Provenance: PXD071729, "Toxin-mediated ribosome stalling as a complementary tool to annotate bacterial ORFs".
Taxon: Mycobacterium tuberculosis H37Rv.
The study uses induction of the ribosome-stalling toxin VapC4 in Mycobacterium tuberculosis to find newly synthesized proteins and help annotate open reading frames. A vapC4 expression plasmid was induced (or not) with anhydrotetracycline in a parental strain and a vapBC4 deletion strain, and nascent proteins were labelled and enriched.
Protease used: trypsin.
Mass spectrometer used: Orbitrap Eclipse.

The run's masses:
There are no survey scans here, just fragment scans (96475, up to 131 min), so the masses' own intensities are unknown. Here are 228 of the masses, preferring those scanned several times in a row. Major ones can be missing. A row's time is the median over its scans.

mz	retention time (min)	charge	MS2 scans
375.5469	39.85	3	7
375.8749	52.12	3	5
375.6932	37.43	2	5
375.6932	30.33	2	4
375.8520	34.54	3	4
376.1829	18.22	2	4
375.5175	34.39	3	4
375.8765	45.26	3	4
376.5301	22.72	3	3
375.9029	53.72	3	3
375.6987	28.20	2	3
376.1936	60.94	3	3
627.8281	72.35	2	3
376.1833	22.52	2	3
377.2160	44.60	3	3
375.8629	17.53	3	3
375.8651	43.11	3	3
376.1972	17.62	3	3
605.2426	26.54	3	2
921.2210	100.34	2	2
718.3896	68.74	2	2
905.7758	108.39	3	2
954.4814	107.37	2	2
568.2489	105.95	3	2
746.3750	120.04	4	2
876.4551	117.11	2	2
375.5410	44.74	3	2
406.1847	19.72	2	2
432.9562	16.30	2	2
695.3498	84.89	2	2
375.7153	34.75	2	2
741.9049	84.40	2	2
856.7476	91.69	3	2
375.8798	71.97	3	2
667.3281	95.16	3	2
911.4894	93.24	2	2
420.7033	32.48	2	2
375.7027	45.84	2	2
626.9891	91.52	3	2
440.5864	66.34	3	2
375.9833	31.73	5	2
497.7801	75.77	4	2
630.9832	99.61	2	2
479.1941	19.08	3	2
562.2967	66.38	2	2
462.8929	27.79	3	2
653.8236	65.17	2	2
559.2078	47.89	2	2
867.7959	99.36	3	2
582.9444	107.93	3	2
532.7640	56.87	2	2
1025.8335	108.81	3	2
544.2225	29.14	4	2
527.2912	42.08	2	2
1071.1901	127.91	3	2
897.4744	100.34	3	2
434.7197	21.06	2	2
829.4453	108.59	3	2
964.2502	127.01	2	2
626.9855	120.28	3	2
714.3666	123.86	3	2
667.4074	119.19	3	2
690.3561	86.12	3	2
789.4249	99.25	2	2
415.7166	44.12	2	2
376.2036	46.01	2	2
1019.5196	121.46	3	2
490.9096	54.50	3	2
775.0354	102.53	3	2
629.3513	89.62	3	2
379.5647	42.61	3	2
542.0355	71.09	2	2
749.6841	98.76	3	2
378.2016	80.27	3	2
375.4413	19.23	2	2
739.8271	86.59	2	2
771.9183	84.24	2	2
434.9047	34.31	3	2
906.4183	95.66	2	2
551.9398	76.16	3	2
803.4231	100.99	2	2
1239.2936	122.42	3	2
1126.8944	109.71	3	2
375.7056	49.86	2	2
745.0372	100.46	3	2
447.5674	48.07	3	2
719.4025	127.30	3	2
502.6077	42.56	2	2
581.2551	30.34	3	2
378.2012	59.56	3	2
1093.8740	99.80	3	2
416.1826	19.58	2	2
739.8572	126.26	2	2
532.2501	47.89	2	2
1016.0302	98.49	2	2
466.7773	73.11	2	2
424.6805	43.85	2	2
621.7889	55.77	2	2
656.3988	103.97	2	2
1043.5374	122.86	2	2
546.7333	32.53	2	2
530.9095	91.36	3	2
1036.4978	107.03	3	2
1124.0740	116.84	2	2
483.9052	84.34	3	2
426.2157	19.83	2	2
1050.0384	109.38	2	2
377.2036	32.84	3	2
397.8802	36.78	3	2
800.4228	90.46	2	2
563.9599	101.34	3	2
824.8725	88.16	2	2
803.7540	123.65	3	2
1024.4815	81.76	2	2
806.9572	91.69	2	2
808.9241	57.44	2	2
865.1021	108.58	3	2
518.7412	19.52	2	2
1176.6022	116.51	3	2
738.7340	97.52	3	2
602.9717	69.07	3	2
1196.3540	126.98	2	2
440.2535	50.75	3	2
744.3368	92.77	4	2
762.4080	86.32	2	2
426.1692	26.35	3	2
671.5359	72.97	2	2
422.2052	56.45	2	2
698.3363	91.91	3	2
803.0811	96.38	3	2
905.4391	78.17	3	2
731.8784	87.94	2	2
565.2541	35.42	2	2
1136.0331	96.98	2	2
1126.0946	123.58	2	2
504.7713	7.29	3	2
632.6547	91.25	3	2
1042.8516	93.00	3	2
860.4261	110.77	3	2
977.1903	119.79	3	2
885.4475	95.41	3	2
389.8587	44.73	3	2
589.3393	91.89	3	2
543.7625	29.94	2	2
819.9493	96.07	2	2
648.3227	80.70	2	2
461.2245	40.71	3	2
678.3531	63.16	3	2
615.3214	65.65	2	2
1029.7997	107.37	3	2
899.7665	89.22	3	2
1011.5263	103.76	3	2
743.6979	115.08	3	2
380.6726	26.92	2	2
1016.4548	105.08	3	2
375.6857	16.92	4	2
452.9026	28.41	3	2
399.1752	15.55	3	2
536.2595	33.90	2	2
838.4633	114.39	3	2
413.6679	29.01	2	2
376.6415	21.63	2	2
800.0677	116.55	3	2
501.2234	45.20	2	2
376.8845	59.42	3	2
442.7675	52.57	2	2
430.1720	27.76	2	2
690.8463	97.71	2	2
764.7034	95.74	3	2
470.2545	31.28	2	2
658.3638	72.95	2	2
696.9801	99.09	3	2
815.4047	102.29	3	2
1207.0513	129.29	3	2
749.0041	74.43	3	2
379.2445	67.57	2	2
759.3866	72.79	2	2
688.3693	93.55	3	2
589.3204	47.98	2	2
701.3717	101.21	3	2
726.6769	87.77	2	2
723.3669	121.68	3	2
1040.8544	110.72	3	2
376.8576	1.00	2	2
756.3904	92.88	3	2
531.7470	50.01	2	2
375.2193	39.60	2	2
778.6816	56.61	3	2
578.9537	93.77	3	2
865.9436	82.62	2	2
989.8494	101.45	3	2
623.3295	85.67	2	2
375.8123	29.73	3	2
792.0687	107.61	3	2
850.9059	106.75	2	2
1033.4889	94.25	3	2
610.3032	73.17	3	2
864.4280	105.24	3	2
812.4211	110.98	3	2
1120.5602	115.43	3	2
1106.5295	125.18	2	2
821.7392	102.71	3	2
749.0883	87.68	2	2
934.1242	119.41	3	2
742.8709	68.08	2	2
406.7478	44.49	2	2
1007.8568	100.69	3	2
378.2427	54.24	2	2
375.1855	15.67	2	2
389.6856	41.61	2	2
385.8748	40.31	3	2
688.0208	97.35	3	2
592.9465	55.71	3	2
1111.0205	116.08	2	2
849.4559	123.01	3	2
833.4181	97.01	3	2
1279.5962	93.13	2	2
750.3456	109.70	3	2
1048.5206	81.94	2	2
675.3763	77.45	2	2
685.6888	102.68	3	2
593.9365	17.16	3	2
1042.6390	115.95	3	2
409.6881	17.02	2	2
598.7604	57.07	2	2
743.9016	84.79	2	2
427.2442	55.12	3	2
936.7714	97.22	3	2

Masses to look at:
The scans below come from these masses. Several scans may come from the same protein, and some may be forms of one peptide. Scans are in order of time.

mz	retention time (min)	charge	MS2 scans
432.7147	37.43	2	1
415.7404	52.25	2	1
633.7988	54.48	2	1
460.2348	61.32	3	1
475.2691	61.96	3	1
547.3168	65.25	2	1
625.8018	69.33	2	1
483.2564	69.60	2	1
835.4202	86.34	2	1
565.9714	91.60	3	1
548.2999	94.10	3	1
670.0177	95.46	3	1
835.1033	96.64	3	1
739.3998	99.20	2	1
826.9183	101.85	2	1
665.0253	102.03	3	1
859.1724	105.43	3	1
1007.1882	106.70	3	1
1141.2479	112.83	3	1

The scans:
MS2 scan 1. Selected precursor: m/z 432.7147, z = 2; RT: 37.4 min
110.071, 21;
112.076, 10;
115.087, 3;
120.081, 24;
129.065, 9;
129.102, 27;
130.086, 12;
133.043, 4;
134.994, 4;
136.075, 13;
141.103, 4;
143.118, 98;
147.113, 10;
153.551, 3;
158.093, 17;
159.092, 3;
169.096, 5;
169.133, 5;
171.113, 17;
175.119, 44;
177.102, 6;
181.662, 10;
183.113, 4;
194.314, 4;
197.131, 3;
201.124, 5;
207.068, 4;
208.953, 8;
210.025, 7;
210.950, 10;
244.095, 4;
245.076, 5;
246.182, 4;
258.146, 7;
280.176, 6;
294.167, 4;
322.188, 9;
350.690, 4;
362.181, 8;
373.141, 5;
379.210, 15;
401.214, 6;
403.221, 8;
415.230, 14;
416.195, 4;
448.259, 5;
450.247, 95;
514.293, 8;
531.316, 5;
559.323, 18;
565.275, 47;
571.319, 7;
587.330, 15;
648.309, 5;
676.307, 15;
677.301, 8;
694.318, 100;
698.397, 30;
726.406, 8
Matched peaks: y1 +R = 175.119, y2 +F = 322.188, y3 +G = 379.210, y4 +A = 450.247, y5 +D = 565.275, y6 +E = 694.318, b2 +AV = 171.113, y1-NH3 = 158.093, y3-NH3 = 362.181, y6-H2O = 676.307, a2 = 143.118, internal-AG = 129.065, internal-DAG = 244.095, internal-ED = 245.076, immonium F = 120.081
Possible peptides:
1) AVEDAGFR (prob. 99%)
Source protein: Phenolphthiocerol/phthiocerol polyketide synthase subunit C (ppsC, P96202)

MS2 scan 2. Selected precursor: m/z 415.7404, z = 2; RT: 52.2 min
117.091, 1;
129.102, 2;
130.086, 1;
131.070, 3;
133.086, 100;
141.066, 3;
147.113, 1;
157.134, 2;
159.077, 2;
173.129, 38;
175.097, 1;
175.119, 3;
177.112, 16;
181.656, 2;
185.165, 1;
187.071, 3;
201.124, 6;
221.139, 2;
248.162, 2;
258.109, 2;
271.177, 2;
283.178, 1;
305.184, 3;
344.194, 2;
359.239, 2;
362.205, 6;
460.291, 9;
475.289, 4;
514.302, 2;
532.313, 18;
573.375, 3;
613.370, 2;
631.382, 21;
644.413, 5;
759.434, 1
Matched peaks: y1 +R = 175.119, y3 +AI = 359.239, y4 +T = 460.291, y5 +L = 573.375, y6 +A = 644.413, y7 +D = 759.434, b2 +AD = 187.071, b3 +A = 258.109, y2-NH3 = 271.177, a2 = 159.077
Possible peptides:
1) ADALTAIR (prob. 90%)
Source protein: Probable enoyl-CoA hydratase EchA3 (Enoyl hydrase) (Unsaturated acyl-CoA hydratase) (Crotonase) (echA3, I6Y8B5)
Likely co-fragmented peptide: SLVGLGGTK, charge 2, m/z 416.25; its peaks: y1 = 147.113, b2 = 201.124, y2 = 248.162, y3 = 305.184, y4 = 362.205, y5 = 475.289, y6 = 532.313, y7 = 631.382

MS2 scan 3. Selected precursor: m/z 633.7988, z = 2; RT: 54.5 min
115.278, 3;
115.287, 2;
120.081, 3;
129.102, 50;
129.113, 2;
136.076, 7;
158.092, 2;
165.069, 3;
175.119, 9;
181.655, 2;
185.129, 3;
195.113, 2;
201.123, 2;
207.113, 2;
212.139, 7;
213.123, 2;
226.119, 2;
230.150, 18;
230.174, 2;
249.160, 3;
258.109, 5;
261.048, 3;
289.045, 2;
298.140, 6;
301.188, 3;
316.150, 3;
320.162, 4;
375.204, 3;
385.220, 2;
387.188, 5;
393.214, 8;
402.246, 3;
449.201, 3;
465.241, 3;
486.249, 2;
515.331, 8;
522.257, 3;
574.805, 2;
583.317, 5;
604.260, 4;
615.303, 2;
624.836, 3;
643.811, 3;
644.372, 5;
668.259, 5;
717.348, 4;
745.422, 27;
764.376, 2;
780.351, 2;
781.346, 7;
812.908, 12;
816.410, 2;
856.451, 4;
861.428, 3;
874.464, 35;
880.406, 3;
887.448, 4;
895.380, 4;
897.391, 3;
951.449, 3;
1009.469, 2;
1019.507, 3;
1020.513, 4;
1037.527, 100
Matched peaks: y6 = 668.259, y7 +I = 781.346, y8 +V = 880.406, y9 +A = 951.449, b3 +DSI = 316.150, b4 +A = 387.188, b5 +V = 486.249, y1-H2O = 129.102, y6-CH4SO = 604.260, y8-CH4SO = 816.410, y9-CH4SO = 887.448, b3-H2O = 298.140
Possible peptides:
1) DSIAVISM(ox)DDGK (prob. 90%)
Source protein: Probable enoyl-CoA hydratase EchA3 (Enoyl hydrase) (Unsaturated acyl-CoA hydratase) (Crotonase) (echA3, I6Y8B5)
Likely co-fragmented peptide: TKYETELNLR, charge 2, m/z 633.84; its peaks: y1 = 175.119, b2 = 230.150, b3 = 393.214, y3 = 402.246, y4 = 515.331, b4 = 522.257, y5 = 644.372, y6 = 745.422, y7 = 874.464, y8 = 1037.527

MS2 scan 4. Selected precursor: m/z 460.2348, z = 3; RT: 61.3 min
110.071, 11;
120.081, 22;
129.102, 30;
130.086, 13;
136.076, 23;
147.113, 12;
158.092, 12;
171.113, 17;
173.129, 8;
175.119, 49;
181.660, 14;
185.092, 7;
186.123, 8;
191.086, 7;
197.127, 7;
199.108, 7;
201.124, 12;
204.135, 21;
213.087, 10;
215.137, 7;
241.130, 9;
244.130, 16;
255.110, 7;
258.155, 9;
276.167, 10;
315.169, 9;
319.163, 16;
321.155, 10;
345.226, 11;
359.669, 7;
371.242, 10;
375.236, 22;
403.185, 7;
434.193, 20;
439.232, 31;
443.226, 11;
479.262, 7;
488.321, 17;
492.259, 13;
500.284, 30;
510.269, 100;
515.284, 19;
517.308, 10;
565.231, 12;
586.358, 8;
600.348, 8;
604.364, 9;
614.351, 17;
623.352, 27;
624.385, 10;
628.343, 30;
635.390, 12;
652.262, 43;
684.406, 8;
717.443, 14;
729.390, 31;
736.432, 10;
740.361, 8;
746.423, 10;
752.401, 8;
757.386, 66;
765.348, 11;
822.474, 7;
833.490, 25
Matched peaks: y1 +K = 147.113, y2 +G = 204.135, y3 +D = 319.163, y4 +D = 434.193, y5 +M = 565.231, y6 +S = 652.262, y7 +I = 765.348, b2 +KD = 244.130, b5 +SIA = 515.284, b6 +V = 614.351, y1-H2O = 129.102, y1-NH3 = 130.086, y2-H2O = 186.123, a6 = 586.358
Possible peptides:
1) KDSIAVISMDDGK (prob. 99%)
Source protein: Probable enoyl-CoA hydratase EchA3 (Enoyl hydrase) (Unsaturated acyl-CoA hydratase) (Crotonase) (echA3, I6Y8B5)
Likely co-fragmented peptide: TRLEQEIATYR, charge 3, m/z 460.58; its peaks: y1 = 175.119, b2 = 258.155, b3 = 371.242, y3 = 439.232, b4 = 500.284, y4 = 510.269, y5 = 623.352, b5 = 628.343, y6 = 752.401, b6 = 757.386

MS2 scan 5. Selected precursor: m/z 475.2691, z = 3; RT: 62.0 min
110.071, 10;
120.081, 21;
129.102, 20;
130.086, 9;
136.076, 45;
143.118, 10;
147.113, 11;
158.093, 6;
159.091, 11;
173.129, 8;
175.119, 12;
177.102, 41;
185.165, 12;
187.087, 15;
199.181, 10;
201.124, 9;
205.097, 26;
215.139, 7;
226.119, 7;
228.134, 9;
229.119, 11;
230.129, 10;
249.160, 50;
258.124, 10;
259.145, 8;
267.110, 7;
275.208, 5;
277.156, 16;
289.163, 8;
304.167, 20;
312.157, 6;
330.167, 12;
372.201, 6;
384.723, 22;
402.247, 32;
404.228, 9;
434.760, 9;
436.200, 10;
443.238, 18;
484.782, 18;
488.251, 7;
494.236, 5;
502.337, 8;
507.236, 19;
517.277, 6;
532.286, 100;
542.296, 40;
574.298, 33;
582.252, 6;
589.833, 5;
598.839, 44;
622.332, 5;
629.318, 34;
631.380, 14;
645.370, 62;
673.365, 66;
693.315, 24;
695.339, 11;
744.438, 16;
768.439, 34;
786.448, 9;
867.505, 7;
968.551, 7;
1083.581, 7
Matched peaks: y1 +K = 147.113, y2 +K = 275.208, y4 +LN = 502.337, y5 +E = 631.380, y6 +H = 768.439, y6²⁺ = 384.723, y7 +V = 867.505, y8 +T = 968.551, y8²⁺ = 484.782, y9 +D = 1083.581, y9²⁺ = 542.296, y10²⁺ +I = 598.839, b3 +GGI = 228.134, y1-H2O = 129.102, y1-NH3 = 130.086, y10-H2O²⁺ = 589.833, internal-IDT-H2O = 312.157, internal-IDT = 330.167, internal-HELN = 494.236, immonium H = 110.071
Possible peptides:
1) GGIIDTVHELNKK (prob. 99%)
Source protein: Probable conserved membrane protein (Rv3888c, O05456)
Likely co-fragmented peptide: GFVLGATAGR, charge 2, m/z 474.77; its peaks: y1 = 175.119, b2 = 205.097, b3 = 304.167, y4 = 404.228, y6 = 532.286, y7 = 645.370, y8 = 744.438

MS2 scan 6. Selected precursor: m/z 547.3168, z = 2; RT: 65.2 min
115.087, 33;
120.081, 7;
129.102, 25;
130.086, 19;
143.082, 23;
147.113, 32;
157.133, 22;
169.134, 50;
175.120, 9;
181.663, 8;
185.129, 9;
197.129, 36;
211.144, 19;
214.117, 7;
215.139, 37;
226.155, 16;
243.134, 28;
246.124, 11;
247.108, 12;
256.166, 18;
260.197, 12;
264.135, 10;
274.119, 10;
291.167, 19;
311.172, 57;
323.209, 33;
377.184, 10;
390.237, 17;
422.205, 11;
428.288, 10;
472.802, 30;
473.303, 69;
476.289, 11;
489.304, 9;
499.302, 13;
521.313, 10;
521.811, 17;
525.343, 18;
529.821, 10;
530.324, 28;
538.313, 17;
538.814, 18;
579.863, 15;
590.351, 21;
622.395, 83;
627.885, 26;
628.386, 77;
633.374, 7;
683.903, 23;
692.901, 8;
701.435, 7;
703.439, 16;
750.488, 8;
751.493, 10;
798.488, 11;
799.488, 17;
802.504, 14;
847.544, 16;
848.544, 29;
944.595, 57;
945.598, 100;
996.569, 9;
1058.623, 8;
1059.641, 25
Matched peaks: y1 +K = 147.113, y3 +SG = 291.167, y4 +V = 390.237, y5 +V = 489.304, y6 +T = 590.351, y7 +I = 703.439, y8 +V = 802.504, y1-H2O = 129.102, y1-NH3 = 130.086, b2-H2O = 274.119, a2 = 264.135, parent-H2O²⁺ = 538.313, parent-H2O²⁺+i = 538.814
Possible peptides:
1) QYVITVVSGK (prob. 90%)
Source protein: Probable conserved membrane protein (Rv3888c, O05456)
Likely co-fragmented peptide: AALEPVNPPKPPPAIK, charge 3, m/z 546.99; its peaks: b2 = 143.082, b3 = 256.166, y2 = 260.197, y4 = 428.288, y5 = 525.343, y6 = 622.395, y7 = 750.488, y8 = 847.544, y9 = 944.595

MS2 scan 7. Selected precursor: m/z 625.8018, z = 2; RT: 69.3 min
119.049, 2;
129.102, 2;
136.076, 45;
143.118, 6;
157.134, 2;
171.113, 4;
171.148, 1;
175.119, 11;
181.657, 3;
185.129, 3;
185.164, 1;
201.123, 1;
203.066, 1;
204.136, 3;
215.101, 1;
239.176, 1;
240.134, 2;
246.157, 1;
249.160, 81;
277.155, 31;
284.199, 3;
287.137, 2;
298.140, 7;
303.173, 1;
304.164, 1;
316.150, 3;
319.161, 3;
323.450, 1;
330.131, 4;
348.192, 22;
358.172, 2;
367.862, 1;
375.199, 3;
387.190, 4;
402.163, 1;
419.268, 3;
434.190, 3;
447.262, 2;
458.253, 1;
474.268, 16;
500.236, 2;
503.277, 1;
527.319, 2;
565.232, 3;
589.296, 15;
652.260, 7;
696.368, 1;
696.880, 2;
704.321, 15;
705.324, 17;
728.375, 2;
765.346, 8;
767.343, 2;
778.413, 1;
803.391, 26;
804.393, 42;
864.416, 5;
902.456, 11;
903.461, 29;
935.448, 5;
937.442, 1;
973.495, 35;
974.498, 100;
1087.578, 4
Compared with scan 3, the neutral mass is about 15.99 Da lighter. Shared peaks include scan 3's b3 and b4. Moved by the same mass: that scan's y6 to 652.260, y7 to 765.346, y8 to 864.416, y9 to 935.448.
Matched peaks: y2 +GK = 204.136, y3 +D = 319.161, y4 +D = 434.190, y5 +M = 565.232, y6 +S = 652.260, y7 +I = 765.346, y8 +V = 864.416, y9 +A = 935.448, b2 +DS = 203.066, b3 +I = 316.150, b4 +A = 387.190, y1-H2O = 129.102, b3-H2O = 298.140
Possible peptides:
1) DSIAVISMDDGK (prob. 90%)
Source protein: Probable enoyl-CoA hydratase EchA3 (Enoyl hydrase) (Unsaturated acyl-CoA hydratase) (Crotonase) (echA3, I6Y8B5)
Likely co-fragmented peptide: YIAVVDDVAER, charge 2, m/z 625.33; its peaks: y1 = 175.119, b2 = 277.155, y2 = 304.164, b3 = 348.192, y3 = 375.199, b4 = 447.262, y4 = 474.268, y5 = 589.296, y6 = 704.321, y7 = 803.391, y8 = 902.456, y9 = 973.495

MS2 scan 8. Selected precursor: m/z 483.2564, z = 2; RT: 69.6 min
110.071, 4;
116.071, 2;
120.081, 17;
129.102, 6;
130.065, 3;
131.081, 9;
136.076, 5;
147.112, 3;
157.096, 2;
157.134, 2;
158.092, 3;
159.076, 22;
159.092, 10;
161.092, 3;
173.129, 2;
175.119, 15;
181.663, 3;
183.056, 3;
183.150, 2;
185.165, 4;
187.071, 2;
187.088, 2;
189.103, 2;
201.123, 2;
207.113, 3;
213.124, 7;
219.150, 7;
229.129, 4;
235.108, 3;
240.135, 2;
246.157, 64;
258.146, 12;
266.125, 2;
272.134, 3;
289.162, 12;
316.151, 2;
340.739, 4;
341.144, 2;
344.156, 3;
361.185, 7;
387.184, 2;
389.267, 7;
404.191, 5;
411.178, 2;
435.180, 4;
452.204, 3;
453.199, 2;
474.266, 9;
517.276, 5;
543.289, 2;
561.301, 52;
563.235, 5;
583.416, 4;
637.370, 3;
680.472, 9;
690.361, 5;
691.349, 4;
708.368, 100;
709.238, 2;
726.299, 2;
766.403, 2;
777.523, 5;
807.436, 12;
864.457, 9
Matched peaks: y1 +R = 175.119, y2 +A = 246.157, y3 +D = 361.185, y4 +L = 474.266, y5 +S = 561.301, y6 +F = 708.368, y7 +V = 807.436, y8 +G = 864.457, b2 +TG = 159.076, b3 +V = 258.146, y1-NH3 = 158.092, y2-NH3 = 229.129, y3-NH3 = 344.156, y5-H2O = 543.289, y6-H2O = 690.361, y6-NH3 = 691.349, b3-H2O = 240.135, a2 = 131.081, internal-GV-CO = 129.102, internal-GV = 157.096, internal-SL-CO = 173.129, internal-DA = 187.071, internal-SL = 201.123, internal-FS-CO = 207.113, internal-FS = 235.108, internal-SLD = 316.151, immonium F = 120.081
Possible peptides:
1) TGVFSLDAR (prob. 99%)
Source protein: Phenolphthiocerol/phthiocerol polyketide synthase subunit C (ppsC, P96202)

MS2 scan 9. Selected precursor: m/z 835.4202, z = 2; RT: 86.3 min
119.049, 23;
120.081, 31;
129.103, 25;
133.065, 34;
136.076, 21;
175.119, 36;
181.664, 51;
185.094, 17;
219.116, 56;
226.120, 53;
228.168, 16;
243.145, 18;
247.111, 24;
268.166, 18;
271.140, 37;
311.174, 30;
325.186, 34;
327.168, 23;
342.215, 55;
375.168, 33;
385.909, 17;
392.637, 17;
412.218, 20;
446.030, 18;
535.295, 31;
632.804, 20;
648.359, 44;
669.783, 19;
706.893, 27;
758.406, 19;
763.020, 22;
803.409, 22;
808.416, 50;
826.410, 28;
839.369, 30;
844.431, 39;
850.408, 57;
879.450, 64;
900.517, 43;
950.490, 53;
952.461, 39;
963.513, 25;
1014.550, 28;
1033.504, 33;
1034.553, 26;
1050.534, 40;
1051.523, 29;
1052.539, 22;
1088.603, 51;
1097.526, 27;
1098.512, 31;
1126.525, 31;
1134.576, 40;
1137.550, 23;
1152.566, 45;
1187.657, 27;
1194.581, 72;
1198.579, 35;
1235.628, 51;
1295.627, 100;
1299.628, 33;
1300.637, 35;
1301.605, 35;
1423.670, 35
Matched peaks: y1 +R = 175.119, y5 = 535.295, y7 +C(cam)I = 808.416, y8 +A = 879.450, y9 +A = 950.490, y10 +M(ox) = 1097.526, y11 +T = 1198.579, y12 +T = 1299.628, b4 = 271.140, y11-CH4SO = 1134.576, y12-CH4SO = 1235.628, a4 = 243.145, parent-NH3²⁺ = 826.410, immonium F = 120.081, y12+i = 1300.637
Possible peptides:
1) GGVGVTTM(ox)AAC(cam)IGGVFR with an M+1 precursor (prob. 90%)
Source protein: Probable conserved membrane protein (Rv3888c, O05456)

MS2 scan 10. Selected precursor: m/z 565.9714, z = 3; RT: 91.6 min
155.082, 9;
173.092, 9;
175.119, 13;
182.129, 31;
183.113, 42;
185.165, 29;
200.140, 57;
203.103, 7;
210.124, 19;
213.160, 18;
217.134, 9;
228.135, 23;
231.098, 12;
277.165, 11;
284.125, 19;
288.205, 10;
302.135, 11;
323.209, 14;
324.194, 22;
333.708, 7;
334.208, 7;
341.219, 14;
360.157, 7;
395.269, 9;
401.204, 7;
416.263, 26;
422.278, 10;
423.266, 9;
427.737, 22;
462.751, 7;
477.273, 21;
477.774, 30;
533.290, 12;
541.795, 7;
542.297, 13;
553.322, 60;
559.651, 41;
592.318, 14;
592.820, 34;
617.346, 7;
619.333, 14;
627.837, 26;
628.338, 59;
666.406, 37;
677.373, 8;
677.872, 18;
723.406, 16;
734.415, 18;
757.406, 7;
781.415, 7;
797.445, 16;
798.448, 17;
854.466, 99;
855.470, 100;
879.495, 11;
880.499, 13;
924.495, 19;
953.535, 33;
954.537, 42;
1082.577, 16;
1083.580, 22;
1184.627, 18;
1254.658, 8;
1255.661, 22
Matched peaks: y8 = 924.495, y8²⁺ = 462.751, b3 +VGA = 228.135, b4 +I = 341.219, b3-H2O = 210.124, b4-H2O = 323.209, b5-H2O = 422.278, a3 = 200.140
Possible peptides:
1) VGAIVEAMPFDPHLAK with an M+1 precursor (prob. 45%)
Source protein: Probable conserved membrane protein (Rv3888c, O05456), if the peptide is right

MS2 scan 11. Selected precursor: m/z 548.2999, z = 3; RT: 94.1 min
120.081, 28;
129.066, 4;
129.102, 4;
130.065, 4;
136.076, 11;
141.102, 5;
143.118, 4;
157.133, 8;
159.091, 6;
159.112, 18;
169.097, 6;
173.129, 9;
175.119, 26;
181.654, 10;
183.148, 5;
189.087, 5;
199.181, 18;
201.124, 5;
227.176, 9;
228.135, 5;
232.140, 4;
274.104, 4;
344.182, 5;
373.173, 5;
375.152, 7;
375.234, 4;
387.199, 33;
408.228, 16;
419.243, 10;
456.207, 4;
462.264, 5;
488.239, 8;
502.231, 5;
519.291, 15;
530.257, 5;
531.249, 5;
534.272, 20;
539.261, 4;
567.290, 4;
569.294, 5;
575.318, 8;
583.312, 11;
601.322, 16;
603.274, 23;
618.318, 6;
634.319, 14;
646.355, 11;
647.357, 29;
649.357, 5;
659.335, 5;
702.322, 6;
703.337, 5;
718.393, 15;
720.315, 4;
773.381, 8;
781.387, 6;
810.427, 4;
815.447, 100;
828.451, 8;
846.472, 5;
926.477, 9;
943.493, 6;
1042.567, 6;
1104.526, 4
Matched peaks: y1 +R = 175.119, y3 +ML = 419.243, y4 +D = 534.272, y5 +I = 647.357, y6 +A = 718.393, y7 +P = 815.447, y7²⁺ = 408.228, y8 +Q = 943.493, y9 +V = 1042.567, b2 +IL = 227.176, b6 = 601.322, b8 +VQ = 828.451, y8-NH3 = 926.477, b6-H2O = 583.312, b8-H2O = 810.427, a2 = 199.181, internal-PA-CO = 141.102, internal-PA = 169.097, internal-VQ = 228.135, internal-SGE = 274.104, internal-SGEV = 373.173, internal-TSGE = 375.152
Possible peptides:
1) ILTSGEVQPAIDMLR (prob. 99%)
Source protein: Probable enoyl-CoA hydratase EchA3 (Enoyl hydrase) (Unsaturated acyl-CoA hydratase) (Crotonase) (echA3, I6Y8B5)
Likely co-fragmented peptide: STWYTVMAVTDPDR, charge 3, m/z 547.92; its peaks: b2 = 189.087, y3 = 387.199, y4 = 502.231, y5 = 603.274, y7 = 773.381

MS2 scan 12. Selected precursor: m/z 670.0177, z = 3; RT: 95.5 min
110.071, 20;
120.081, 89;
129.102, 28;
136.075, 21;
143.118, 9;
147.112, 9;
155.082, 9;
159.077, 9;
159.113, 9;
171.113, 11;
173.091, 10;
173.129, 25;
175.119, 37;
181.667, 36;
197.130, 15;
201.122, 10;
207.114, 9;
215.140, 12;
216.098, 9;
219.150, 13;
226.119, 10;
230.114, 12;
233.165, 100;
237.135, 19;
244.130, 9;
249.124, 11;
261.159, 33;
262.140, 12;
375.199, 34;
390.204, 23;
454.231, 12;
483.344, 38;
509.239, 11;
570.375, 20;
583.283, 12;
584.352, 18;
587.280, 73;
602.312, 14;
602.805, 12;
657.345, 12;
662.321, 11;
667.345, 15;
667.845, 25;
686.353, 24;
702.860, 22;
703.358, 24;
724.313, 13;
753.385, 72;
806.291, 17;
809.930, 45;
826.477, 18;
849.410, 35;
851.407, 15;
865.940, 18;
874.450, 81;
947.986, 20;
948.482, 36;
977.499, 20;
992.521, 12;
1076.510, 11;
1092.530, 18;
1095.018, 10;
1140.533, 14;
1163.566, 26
Matched peaks: y1 +R = 175.119, y3 +AE = 375.199, y5 +PD = 587.280, y6 +V = 686.353, y7 +Y = 849.410, y8 +K = 977.499, y9 +D = 1092.530, y10 +A = 1163.566, y12²⁺ +GL = 667.345, y13²⁺ +A = 702.860, y14²⁺ +T = 753.385, y15²⁺ +I = 809.930, y16²⁺ +E = 874.450, y17²⁺ +F = 947.986, b2 +LF = 261.159, b3 +E = 390.204, y16-NH3²⁺ = 865.940, a2 = 233.165, internal-GL-CO = 143.118, internal-TA-H2O = 155.082, internal-GL = 171.113, internal-TA = 173.091, internal-VP = 197.130, internal-IT = 215.140, internal-TAG = 230.114, internal-DK = 244.130, immonium F = 120.081, immonium Y = 136.075, y13²⁺+i = 703.358, y17²⁺+i = 948.482
Possible peptides:
1) LFEITAGLADKYVPDAER (prob. 99%)
Source protein: Probable conserved membrane protein (Rv3888c, O05456)

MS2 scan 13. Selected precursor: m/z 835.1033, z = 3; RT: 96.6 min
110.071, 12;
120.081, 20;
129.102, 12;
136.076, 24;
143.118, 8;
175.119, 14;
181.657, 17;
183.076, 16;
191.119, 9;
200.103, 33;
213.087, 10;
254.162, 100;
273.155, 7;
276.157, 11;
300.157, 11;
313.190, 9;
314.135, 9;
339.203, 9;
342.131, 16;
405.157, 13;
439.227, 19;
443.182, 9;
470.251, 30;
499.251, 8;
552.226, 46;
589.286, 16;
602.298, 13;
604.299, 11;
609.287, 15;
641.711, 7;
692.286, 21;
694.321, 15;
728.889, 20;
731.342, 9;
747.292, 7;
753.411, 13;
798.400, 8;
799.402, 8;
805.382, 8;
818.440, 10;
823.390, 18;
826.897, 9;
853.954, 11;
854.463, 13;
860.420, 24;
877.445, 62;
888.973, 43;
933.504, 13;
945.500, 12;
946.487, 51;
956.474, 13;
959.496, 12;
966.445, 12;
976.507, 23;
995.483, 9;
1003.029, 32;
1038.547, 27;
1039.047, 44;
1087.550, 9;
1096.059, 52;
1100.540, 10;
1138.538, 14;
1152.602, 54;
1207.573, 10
Matched peaks: y1 +R = 175.119, y9 = 945.500, y14²⁺ = 753.411, y17²⁺ +AAE = 888.973, y18²⁺ +D = 946.487, y19²⁺ +L = 1003.029, y20²⁺ +A = 1038.547, y21²⁺ +D = 1096.059, y22²⁺ +L = 1152.602, b2 +AQ = 200.103, b3 +L = 313.190, b5 +DA = 499.251, b8 +LDA = 798.400, y21-NH3²⁺ = 1087.550, b2-NH3 = 183.076, internal-LDA = 300.157, immonium H = 110.071, b8+i = 799.402, y20²⁺+i = 1039.047
Possible peptides:
1) AQLDALDAAERPGHLASAIADEIR (prob. 90%)
Source protein: Phenolphthiocerol/phthiocerol polyketide synthase subunit C (ppsC, P96202)

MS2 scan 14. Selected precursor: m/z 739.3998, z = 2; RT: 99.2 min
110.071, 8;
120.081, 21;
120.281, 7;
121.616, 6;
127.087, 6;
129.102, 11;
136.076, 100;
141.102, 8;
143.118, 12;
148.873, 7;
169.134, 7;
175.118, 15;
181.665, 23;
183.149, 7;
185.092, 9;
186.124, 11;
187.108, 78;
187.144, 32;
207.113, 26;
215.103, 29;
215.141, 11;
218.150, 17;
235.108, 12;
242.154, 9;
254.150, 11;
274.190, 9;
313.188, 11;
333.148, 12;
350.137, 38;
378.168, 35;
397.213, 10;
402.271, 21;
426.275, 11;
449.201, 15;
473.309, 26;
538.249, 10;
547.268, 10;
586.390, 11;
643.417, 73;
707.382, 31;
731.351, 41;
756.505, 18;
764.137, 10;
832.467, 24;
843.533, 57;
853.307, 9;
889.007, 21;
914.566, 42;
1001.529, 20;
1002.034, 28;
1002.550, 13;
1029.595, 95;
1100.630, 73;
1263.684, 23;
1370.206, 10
Matched peaks: y2 +AK = 218.150, y4 +AL = 402.271, y5 +A = 473.309, y6 +L = 586.390, y7 +G = 643.417, y8 +L = 756.505, y9 +S = 843.533, y10 +A = 914.566, y11 +D = 1029.595, y12 +A = 1100.630, y13 +Y = 1263.684, b2 +DV = 215.103, b3 +Y = 378.168, b4 +A = 449.201, y1-H2O = 129.102, a2 = 187.108, internal-YA-CO = 207.113, internal-YA = 235.108, internal-GLAA = 313.188, internal-YAD = 350.137, immonium Y = 136.076
Possible peptides:
1) DVYADASLGLAALAK (prob. 99%)
Source protein: Phenolphthiocerol/phthiocerol polyketide synthase subunit C (ppsC, P96202)

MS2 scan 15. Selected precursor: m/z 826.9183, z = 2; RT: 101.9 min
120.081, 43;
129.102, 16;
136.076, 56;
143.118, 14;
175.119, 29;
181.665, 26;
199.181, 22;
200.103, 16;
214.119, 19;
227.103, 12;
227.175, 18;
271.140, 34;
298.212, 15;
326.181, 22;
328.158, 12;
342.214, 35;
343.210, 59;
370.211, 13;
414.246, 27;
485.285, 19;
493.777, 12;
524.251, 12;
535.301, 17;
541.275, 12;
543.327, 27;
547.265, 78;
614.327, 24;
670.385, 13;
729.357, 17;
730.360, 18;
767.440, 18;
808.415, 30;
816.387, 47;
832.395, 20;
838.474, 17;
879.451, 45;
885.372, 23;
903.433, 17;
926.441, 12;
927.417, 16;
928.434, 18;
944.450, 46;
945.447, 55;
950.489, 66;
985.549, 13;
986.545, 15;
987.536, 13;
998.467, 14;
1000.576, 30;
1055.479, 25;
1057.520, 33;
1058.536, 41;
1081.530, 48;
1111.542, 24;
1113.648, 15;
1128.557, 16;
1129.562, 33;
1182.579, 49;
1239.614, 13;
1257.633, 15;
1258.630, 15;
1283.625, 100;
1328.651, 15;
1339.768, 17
Matched peaks: y1 +R = 175.119, y5 = 535.301, y7 +C(cam)I = 808.415, y8 +A = 879.451, y9 +A = 950.489, y10 +M = 1081.530, y11 +T = 1182.579, y12 +T = 1283.625, b3 +GGV = 214.119, b4 +G = 271.140, b5 +V = 370.211, a5 = 342.214, immonium F = 120.081
Possible peptides:
1) GGVGVTTMAAC(cam)IGGVFR (prob. 99%)
Source protein: Probable conserved membrane protein (Rv3888c, O05456)
Likely co-fragmented peptide: LLAANAAAAAFYAQALQSDEAAPAR, charge 3, m/z 825.76; its peaks: b2 = 227.175, b3 = 298.212, y3 = 343.210, y4 = 414.246, y5 = 485.285, y6 = 614.327, y7 = 729.357, b9 = 767.440, y8 = 816.387, y9 = 944.450, b11 = 985.549

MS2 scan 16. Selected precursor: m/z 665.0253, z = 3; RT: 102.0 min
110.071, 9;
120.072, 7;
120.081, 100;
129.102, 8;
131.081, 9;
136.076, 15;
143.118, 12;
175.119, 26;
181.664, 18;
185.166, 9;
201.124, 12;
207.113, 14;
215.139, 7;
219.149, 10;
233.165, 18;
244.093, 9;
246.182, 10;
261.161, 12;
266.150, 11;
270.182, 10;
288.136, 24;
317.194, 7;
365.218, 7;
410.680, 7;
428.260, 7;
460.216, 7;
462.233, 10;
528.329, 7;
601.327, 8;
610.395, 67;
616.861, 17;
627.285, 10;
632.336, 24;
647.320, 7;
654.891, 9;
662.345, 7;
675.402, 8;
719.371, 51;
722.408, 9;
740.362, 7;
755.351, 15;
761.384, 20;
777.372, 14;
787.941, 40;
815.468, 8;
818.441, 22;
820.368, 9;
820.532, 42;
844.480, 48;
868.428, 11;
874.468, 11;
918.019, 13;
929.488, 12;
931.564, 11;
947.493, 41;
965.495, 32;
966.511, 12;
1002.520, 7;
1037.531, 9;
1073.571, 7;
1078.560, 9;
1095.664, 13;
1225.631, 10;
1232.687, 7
Matched peaks: y1 +R = 175.119, y4 +TAD = 462.233, y6 +GI = 632.336, y7 +S = 719.371, y8 +V = 818.441, y9 +F = 965.495, b9 = 929.488, y9-H2O = 947.493, a2 = 143.118, immonium F = 120.081
Possible peptides:
1) AVLQSTDTLVFVSGITADR (prob. 90%)
Source protein: Probable conserved membrane protein (Rv3888c, O05456)
Likely co-fragmented peptide: ASFLDQVHFQPLPPAVVK, charge 3, m/z 665.04; its peaks: y2 = 246.182, y6 = 610.395, b7 = 761.384, y8 = 820.532, y10 = 1095.664

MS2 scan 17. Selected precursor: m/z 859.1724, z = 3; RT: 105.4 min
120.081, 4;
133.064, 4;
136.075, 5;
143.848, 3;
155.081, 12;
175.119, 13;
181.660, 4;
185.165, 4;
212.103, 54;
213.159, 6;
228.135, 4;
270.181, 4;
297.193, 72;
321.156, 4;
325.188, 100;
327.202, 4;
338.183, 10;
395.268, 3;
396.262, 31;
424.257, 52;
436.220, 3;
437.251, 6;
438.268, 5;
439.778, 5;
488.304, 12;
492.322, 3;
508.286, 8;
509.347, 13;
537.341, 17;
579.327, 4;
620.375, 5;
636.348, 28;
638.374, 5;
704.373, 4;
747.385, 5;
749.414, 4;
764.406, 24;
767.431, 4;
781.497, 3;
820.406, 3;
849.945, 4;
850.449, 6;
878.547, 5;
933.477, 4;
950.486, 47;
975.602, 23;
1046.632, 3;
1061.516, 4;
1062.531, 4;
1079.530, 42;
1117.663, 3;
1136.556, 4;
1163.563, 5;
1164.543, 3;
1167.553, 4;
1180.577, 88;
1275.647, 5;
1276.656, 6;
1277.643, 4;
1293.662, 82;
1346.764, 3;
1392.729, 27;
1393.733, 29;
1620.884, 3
Matched peaks: y1 +R = 175.119, y7 = 781.497, y8 +P = 878.547, y8²⁺ = 439.778, y9 +P = 975.602, y9²⁺ = 488.304, y10 +A = 1046.632, y11 +A = 1117.663, b2 +IV = 213.159, b4-H2O = 395.268, b10-NH3²⁺ = 508.286, a2 = 185.165
Possible peptides:
1) IVISIPQHGSIEAIAAPPPLPLVSR (prob. 90%)
Source protein: Phenolphthiocerol/phthiocerol polyketide synthase subunit C (ppsC, P96202)

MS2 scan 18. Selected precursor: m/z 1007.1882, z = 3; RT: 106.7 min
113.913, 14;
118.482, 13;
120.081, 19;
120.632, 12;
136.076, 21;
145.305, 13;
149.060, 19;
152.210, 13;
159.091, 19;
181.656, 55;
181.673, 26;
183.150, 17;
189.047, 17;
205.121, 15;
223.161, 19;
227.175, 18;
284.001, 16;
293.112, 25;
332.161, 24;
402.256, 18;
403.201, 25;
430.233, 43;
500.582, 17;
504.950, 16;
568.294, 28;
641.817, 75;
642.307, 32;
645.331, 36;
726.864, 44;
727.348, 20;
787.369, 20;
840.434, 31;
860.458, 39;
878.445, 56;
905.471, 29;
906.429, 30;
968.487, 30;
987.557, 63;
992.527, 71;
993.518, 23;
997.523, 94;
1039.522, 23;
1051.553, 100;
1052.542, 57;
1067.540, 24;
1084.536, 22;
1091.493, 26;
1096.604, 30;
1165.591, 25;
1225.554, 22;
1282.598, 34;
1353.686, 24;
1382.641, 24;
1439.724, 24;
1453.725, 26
Matched peaks: y9 = 1051.553, y13 = 1453.725, b7 = 727.348, b8 +I = 840.434, b9 +Q = 968.487, b10 +A = 1039.522, b12 +NE = 1282.598, b12²⁺ = 641.817, b14²⁺ +VA = 726.864, y16-NH3²⁺ = 860.458, b11-H2O²⁺ = 568.294, internal-PYA = 332.161, internal-IGMT = 403.201, immonium Y = 136.076
Possible peptides:
1) VAAHAYNIQANEVAIGMTIPYAALEIM(ox)K with an M+1 precursor (prob. 90%)
Source protein: Probable enoyl-CoA hydratase EchA3 (Enoyl hydrase) (Unsaturated acyl-CoA hydratase) (Crotonase) (echA3, I6Y8B5)

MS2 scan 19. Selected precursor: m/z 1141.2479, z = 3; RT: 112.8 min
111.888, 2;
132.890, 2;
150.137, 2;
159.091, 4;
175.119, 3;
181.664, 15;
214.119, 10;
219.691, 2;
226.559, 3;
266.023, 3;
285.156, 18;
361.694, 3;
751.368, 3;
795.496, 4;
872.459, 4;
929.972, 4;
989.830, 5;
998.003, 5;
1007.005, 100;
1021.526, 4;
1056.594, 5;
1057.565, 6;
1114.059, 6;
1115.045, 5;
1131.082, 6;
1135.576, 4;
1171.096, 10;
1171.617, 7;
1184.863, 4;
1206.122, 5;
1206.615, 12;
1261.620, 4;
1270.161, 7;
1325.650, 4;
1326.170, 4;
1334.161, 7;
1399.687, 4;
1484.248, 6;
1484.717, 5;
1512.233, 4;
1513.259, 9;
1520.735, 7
Matched peaks: y1 +R = 175.119, y20²⁺ = 1021.526, y22²⁺ +NA = 1114.059, y24²⁺ +AL = 1206.122, y25²⁺ +Q = 1270.161, y26²⁺ +Q = 1334.161, y27²⁺ +M = 1399.687, y30²⁺ +GPA = 1512.233, b2 +VN = 214.119, b3 +A = 285.156, y25-NH3²⁺ = 1261.620, y26-NH3²⁺ = 1325.650, y24²⁺+i = 1206.615
Possible peptides:
1) VNALGPAMQQALNAAIDNADRDDVGALVITGNGR with an M+1 precursor (prob. 90%)
Source protein: Probable enoyl-CoA hydratase EchA3 (Enoyl hydrase) (Unsaturated acyl-CoA hydratase) (Crotonase) (echA3, I6Y8B5)

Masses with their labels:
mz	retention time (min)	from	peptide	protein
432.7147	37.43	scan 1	AVEDAGFR	ppsC
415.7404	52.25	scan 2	ADALTAIR	echA3
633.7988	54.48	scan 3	DSIAVISM(ox)DDGK	echA3
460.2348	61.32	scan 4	KDSIAVISMDDGK	echA3
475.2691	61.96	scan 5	GGIIDTVHELNKK	Probable conserved membrane protein (O05456)
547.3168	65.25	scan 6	QYVITVVSGK	Probable conserved membrane protein (O05456)
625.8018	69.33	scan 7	DSIAVISMDDGK	echA3
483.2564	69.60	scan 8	TGVFSLDAR	ppsC
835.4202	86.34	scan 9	GGVGVTTM(ox)AAC(cam)IGGVFR with an M+1 precursor	Probable conserved membrane protein (O05456)
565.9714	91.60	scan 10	VGAIVEAMPFDPHLAK with an M+1 precursor (only a guess)	Probable conserved membrane protein (O05456), if the peptide is right
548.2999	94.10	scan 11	ILTSGEVQPAIDMLR	echA3
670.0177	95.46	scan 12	LFEITAGLADKYVPDAER	Probable conserved membrane protein (O05456)
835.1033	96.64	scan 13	AQLDALDAAERPGHLASAIADEIR	ppsC
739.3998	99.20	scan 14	DVYADASLGLAALAK	ppsC
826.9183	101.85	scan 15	GGVGVTTMAAC(cam)IGGVFR	Probable conserved membrane protein (O05456)
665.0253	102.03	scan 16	AVLQSTDTLVFVSGITADR	Probable conserved membrane protein (O05456)
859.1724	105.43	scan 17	IVISIPQHGSIEAIAAPPPLPLVSR	ppsC
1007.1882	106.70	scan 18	VAAHAYNIQANEVAIGMTIPYAALEIM(ox)K with an M+1 precursor	echA3
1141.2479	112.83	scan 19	VNALGPAMQQALNAAIDNADRDDVGALVITGNGR with an M+1 precursor	echA3

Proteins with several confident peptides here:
- Scans 1, 8, 13, 14 and 17: 5 peptides of Phenolphthiocerol/phthiocerol polyketide synthase subunit C (ppsC, P96202). These scans cover residues 1697-1711, 1776-1800, 1874-1881, 2015-2023 and 2060-2083 of its 2188 residues.
- Scans 2, 3, 4, 7, 11, 18 and 19: 6 peptides of Probable enoyl-CoA hydratase EchA3 (Enoyl hydrase) (Unsaturated acyl-CoA hydratase) (Crotonase) (echA3, I6Y8B5). These scans cover residues 10-56, 66-80, 119-146 and 212-219 of its 231 residues.
- Scans 5, 6, 9, 12, 15 and 16: 5 peptides of Probable conserved membrane protein (Rv3888c, O05456). These scans cover residues 89-115, 221-239, 304-316 and 321-338 of its 341 residues. Scan 10 may belong here too.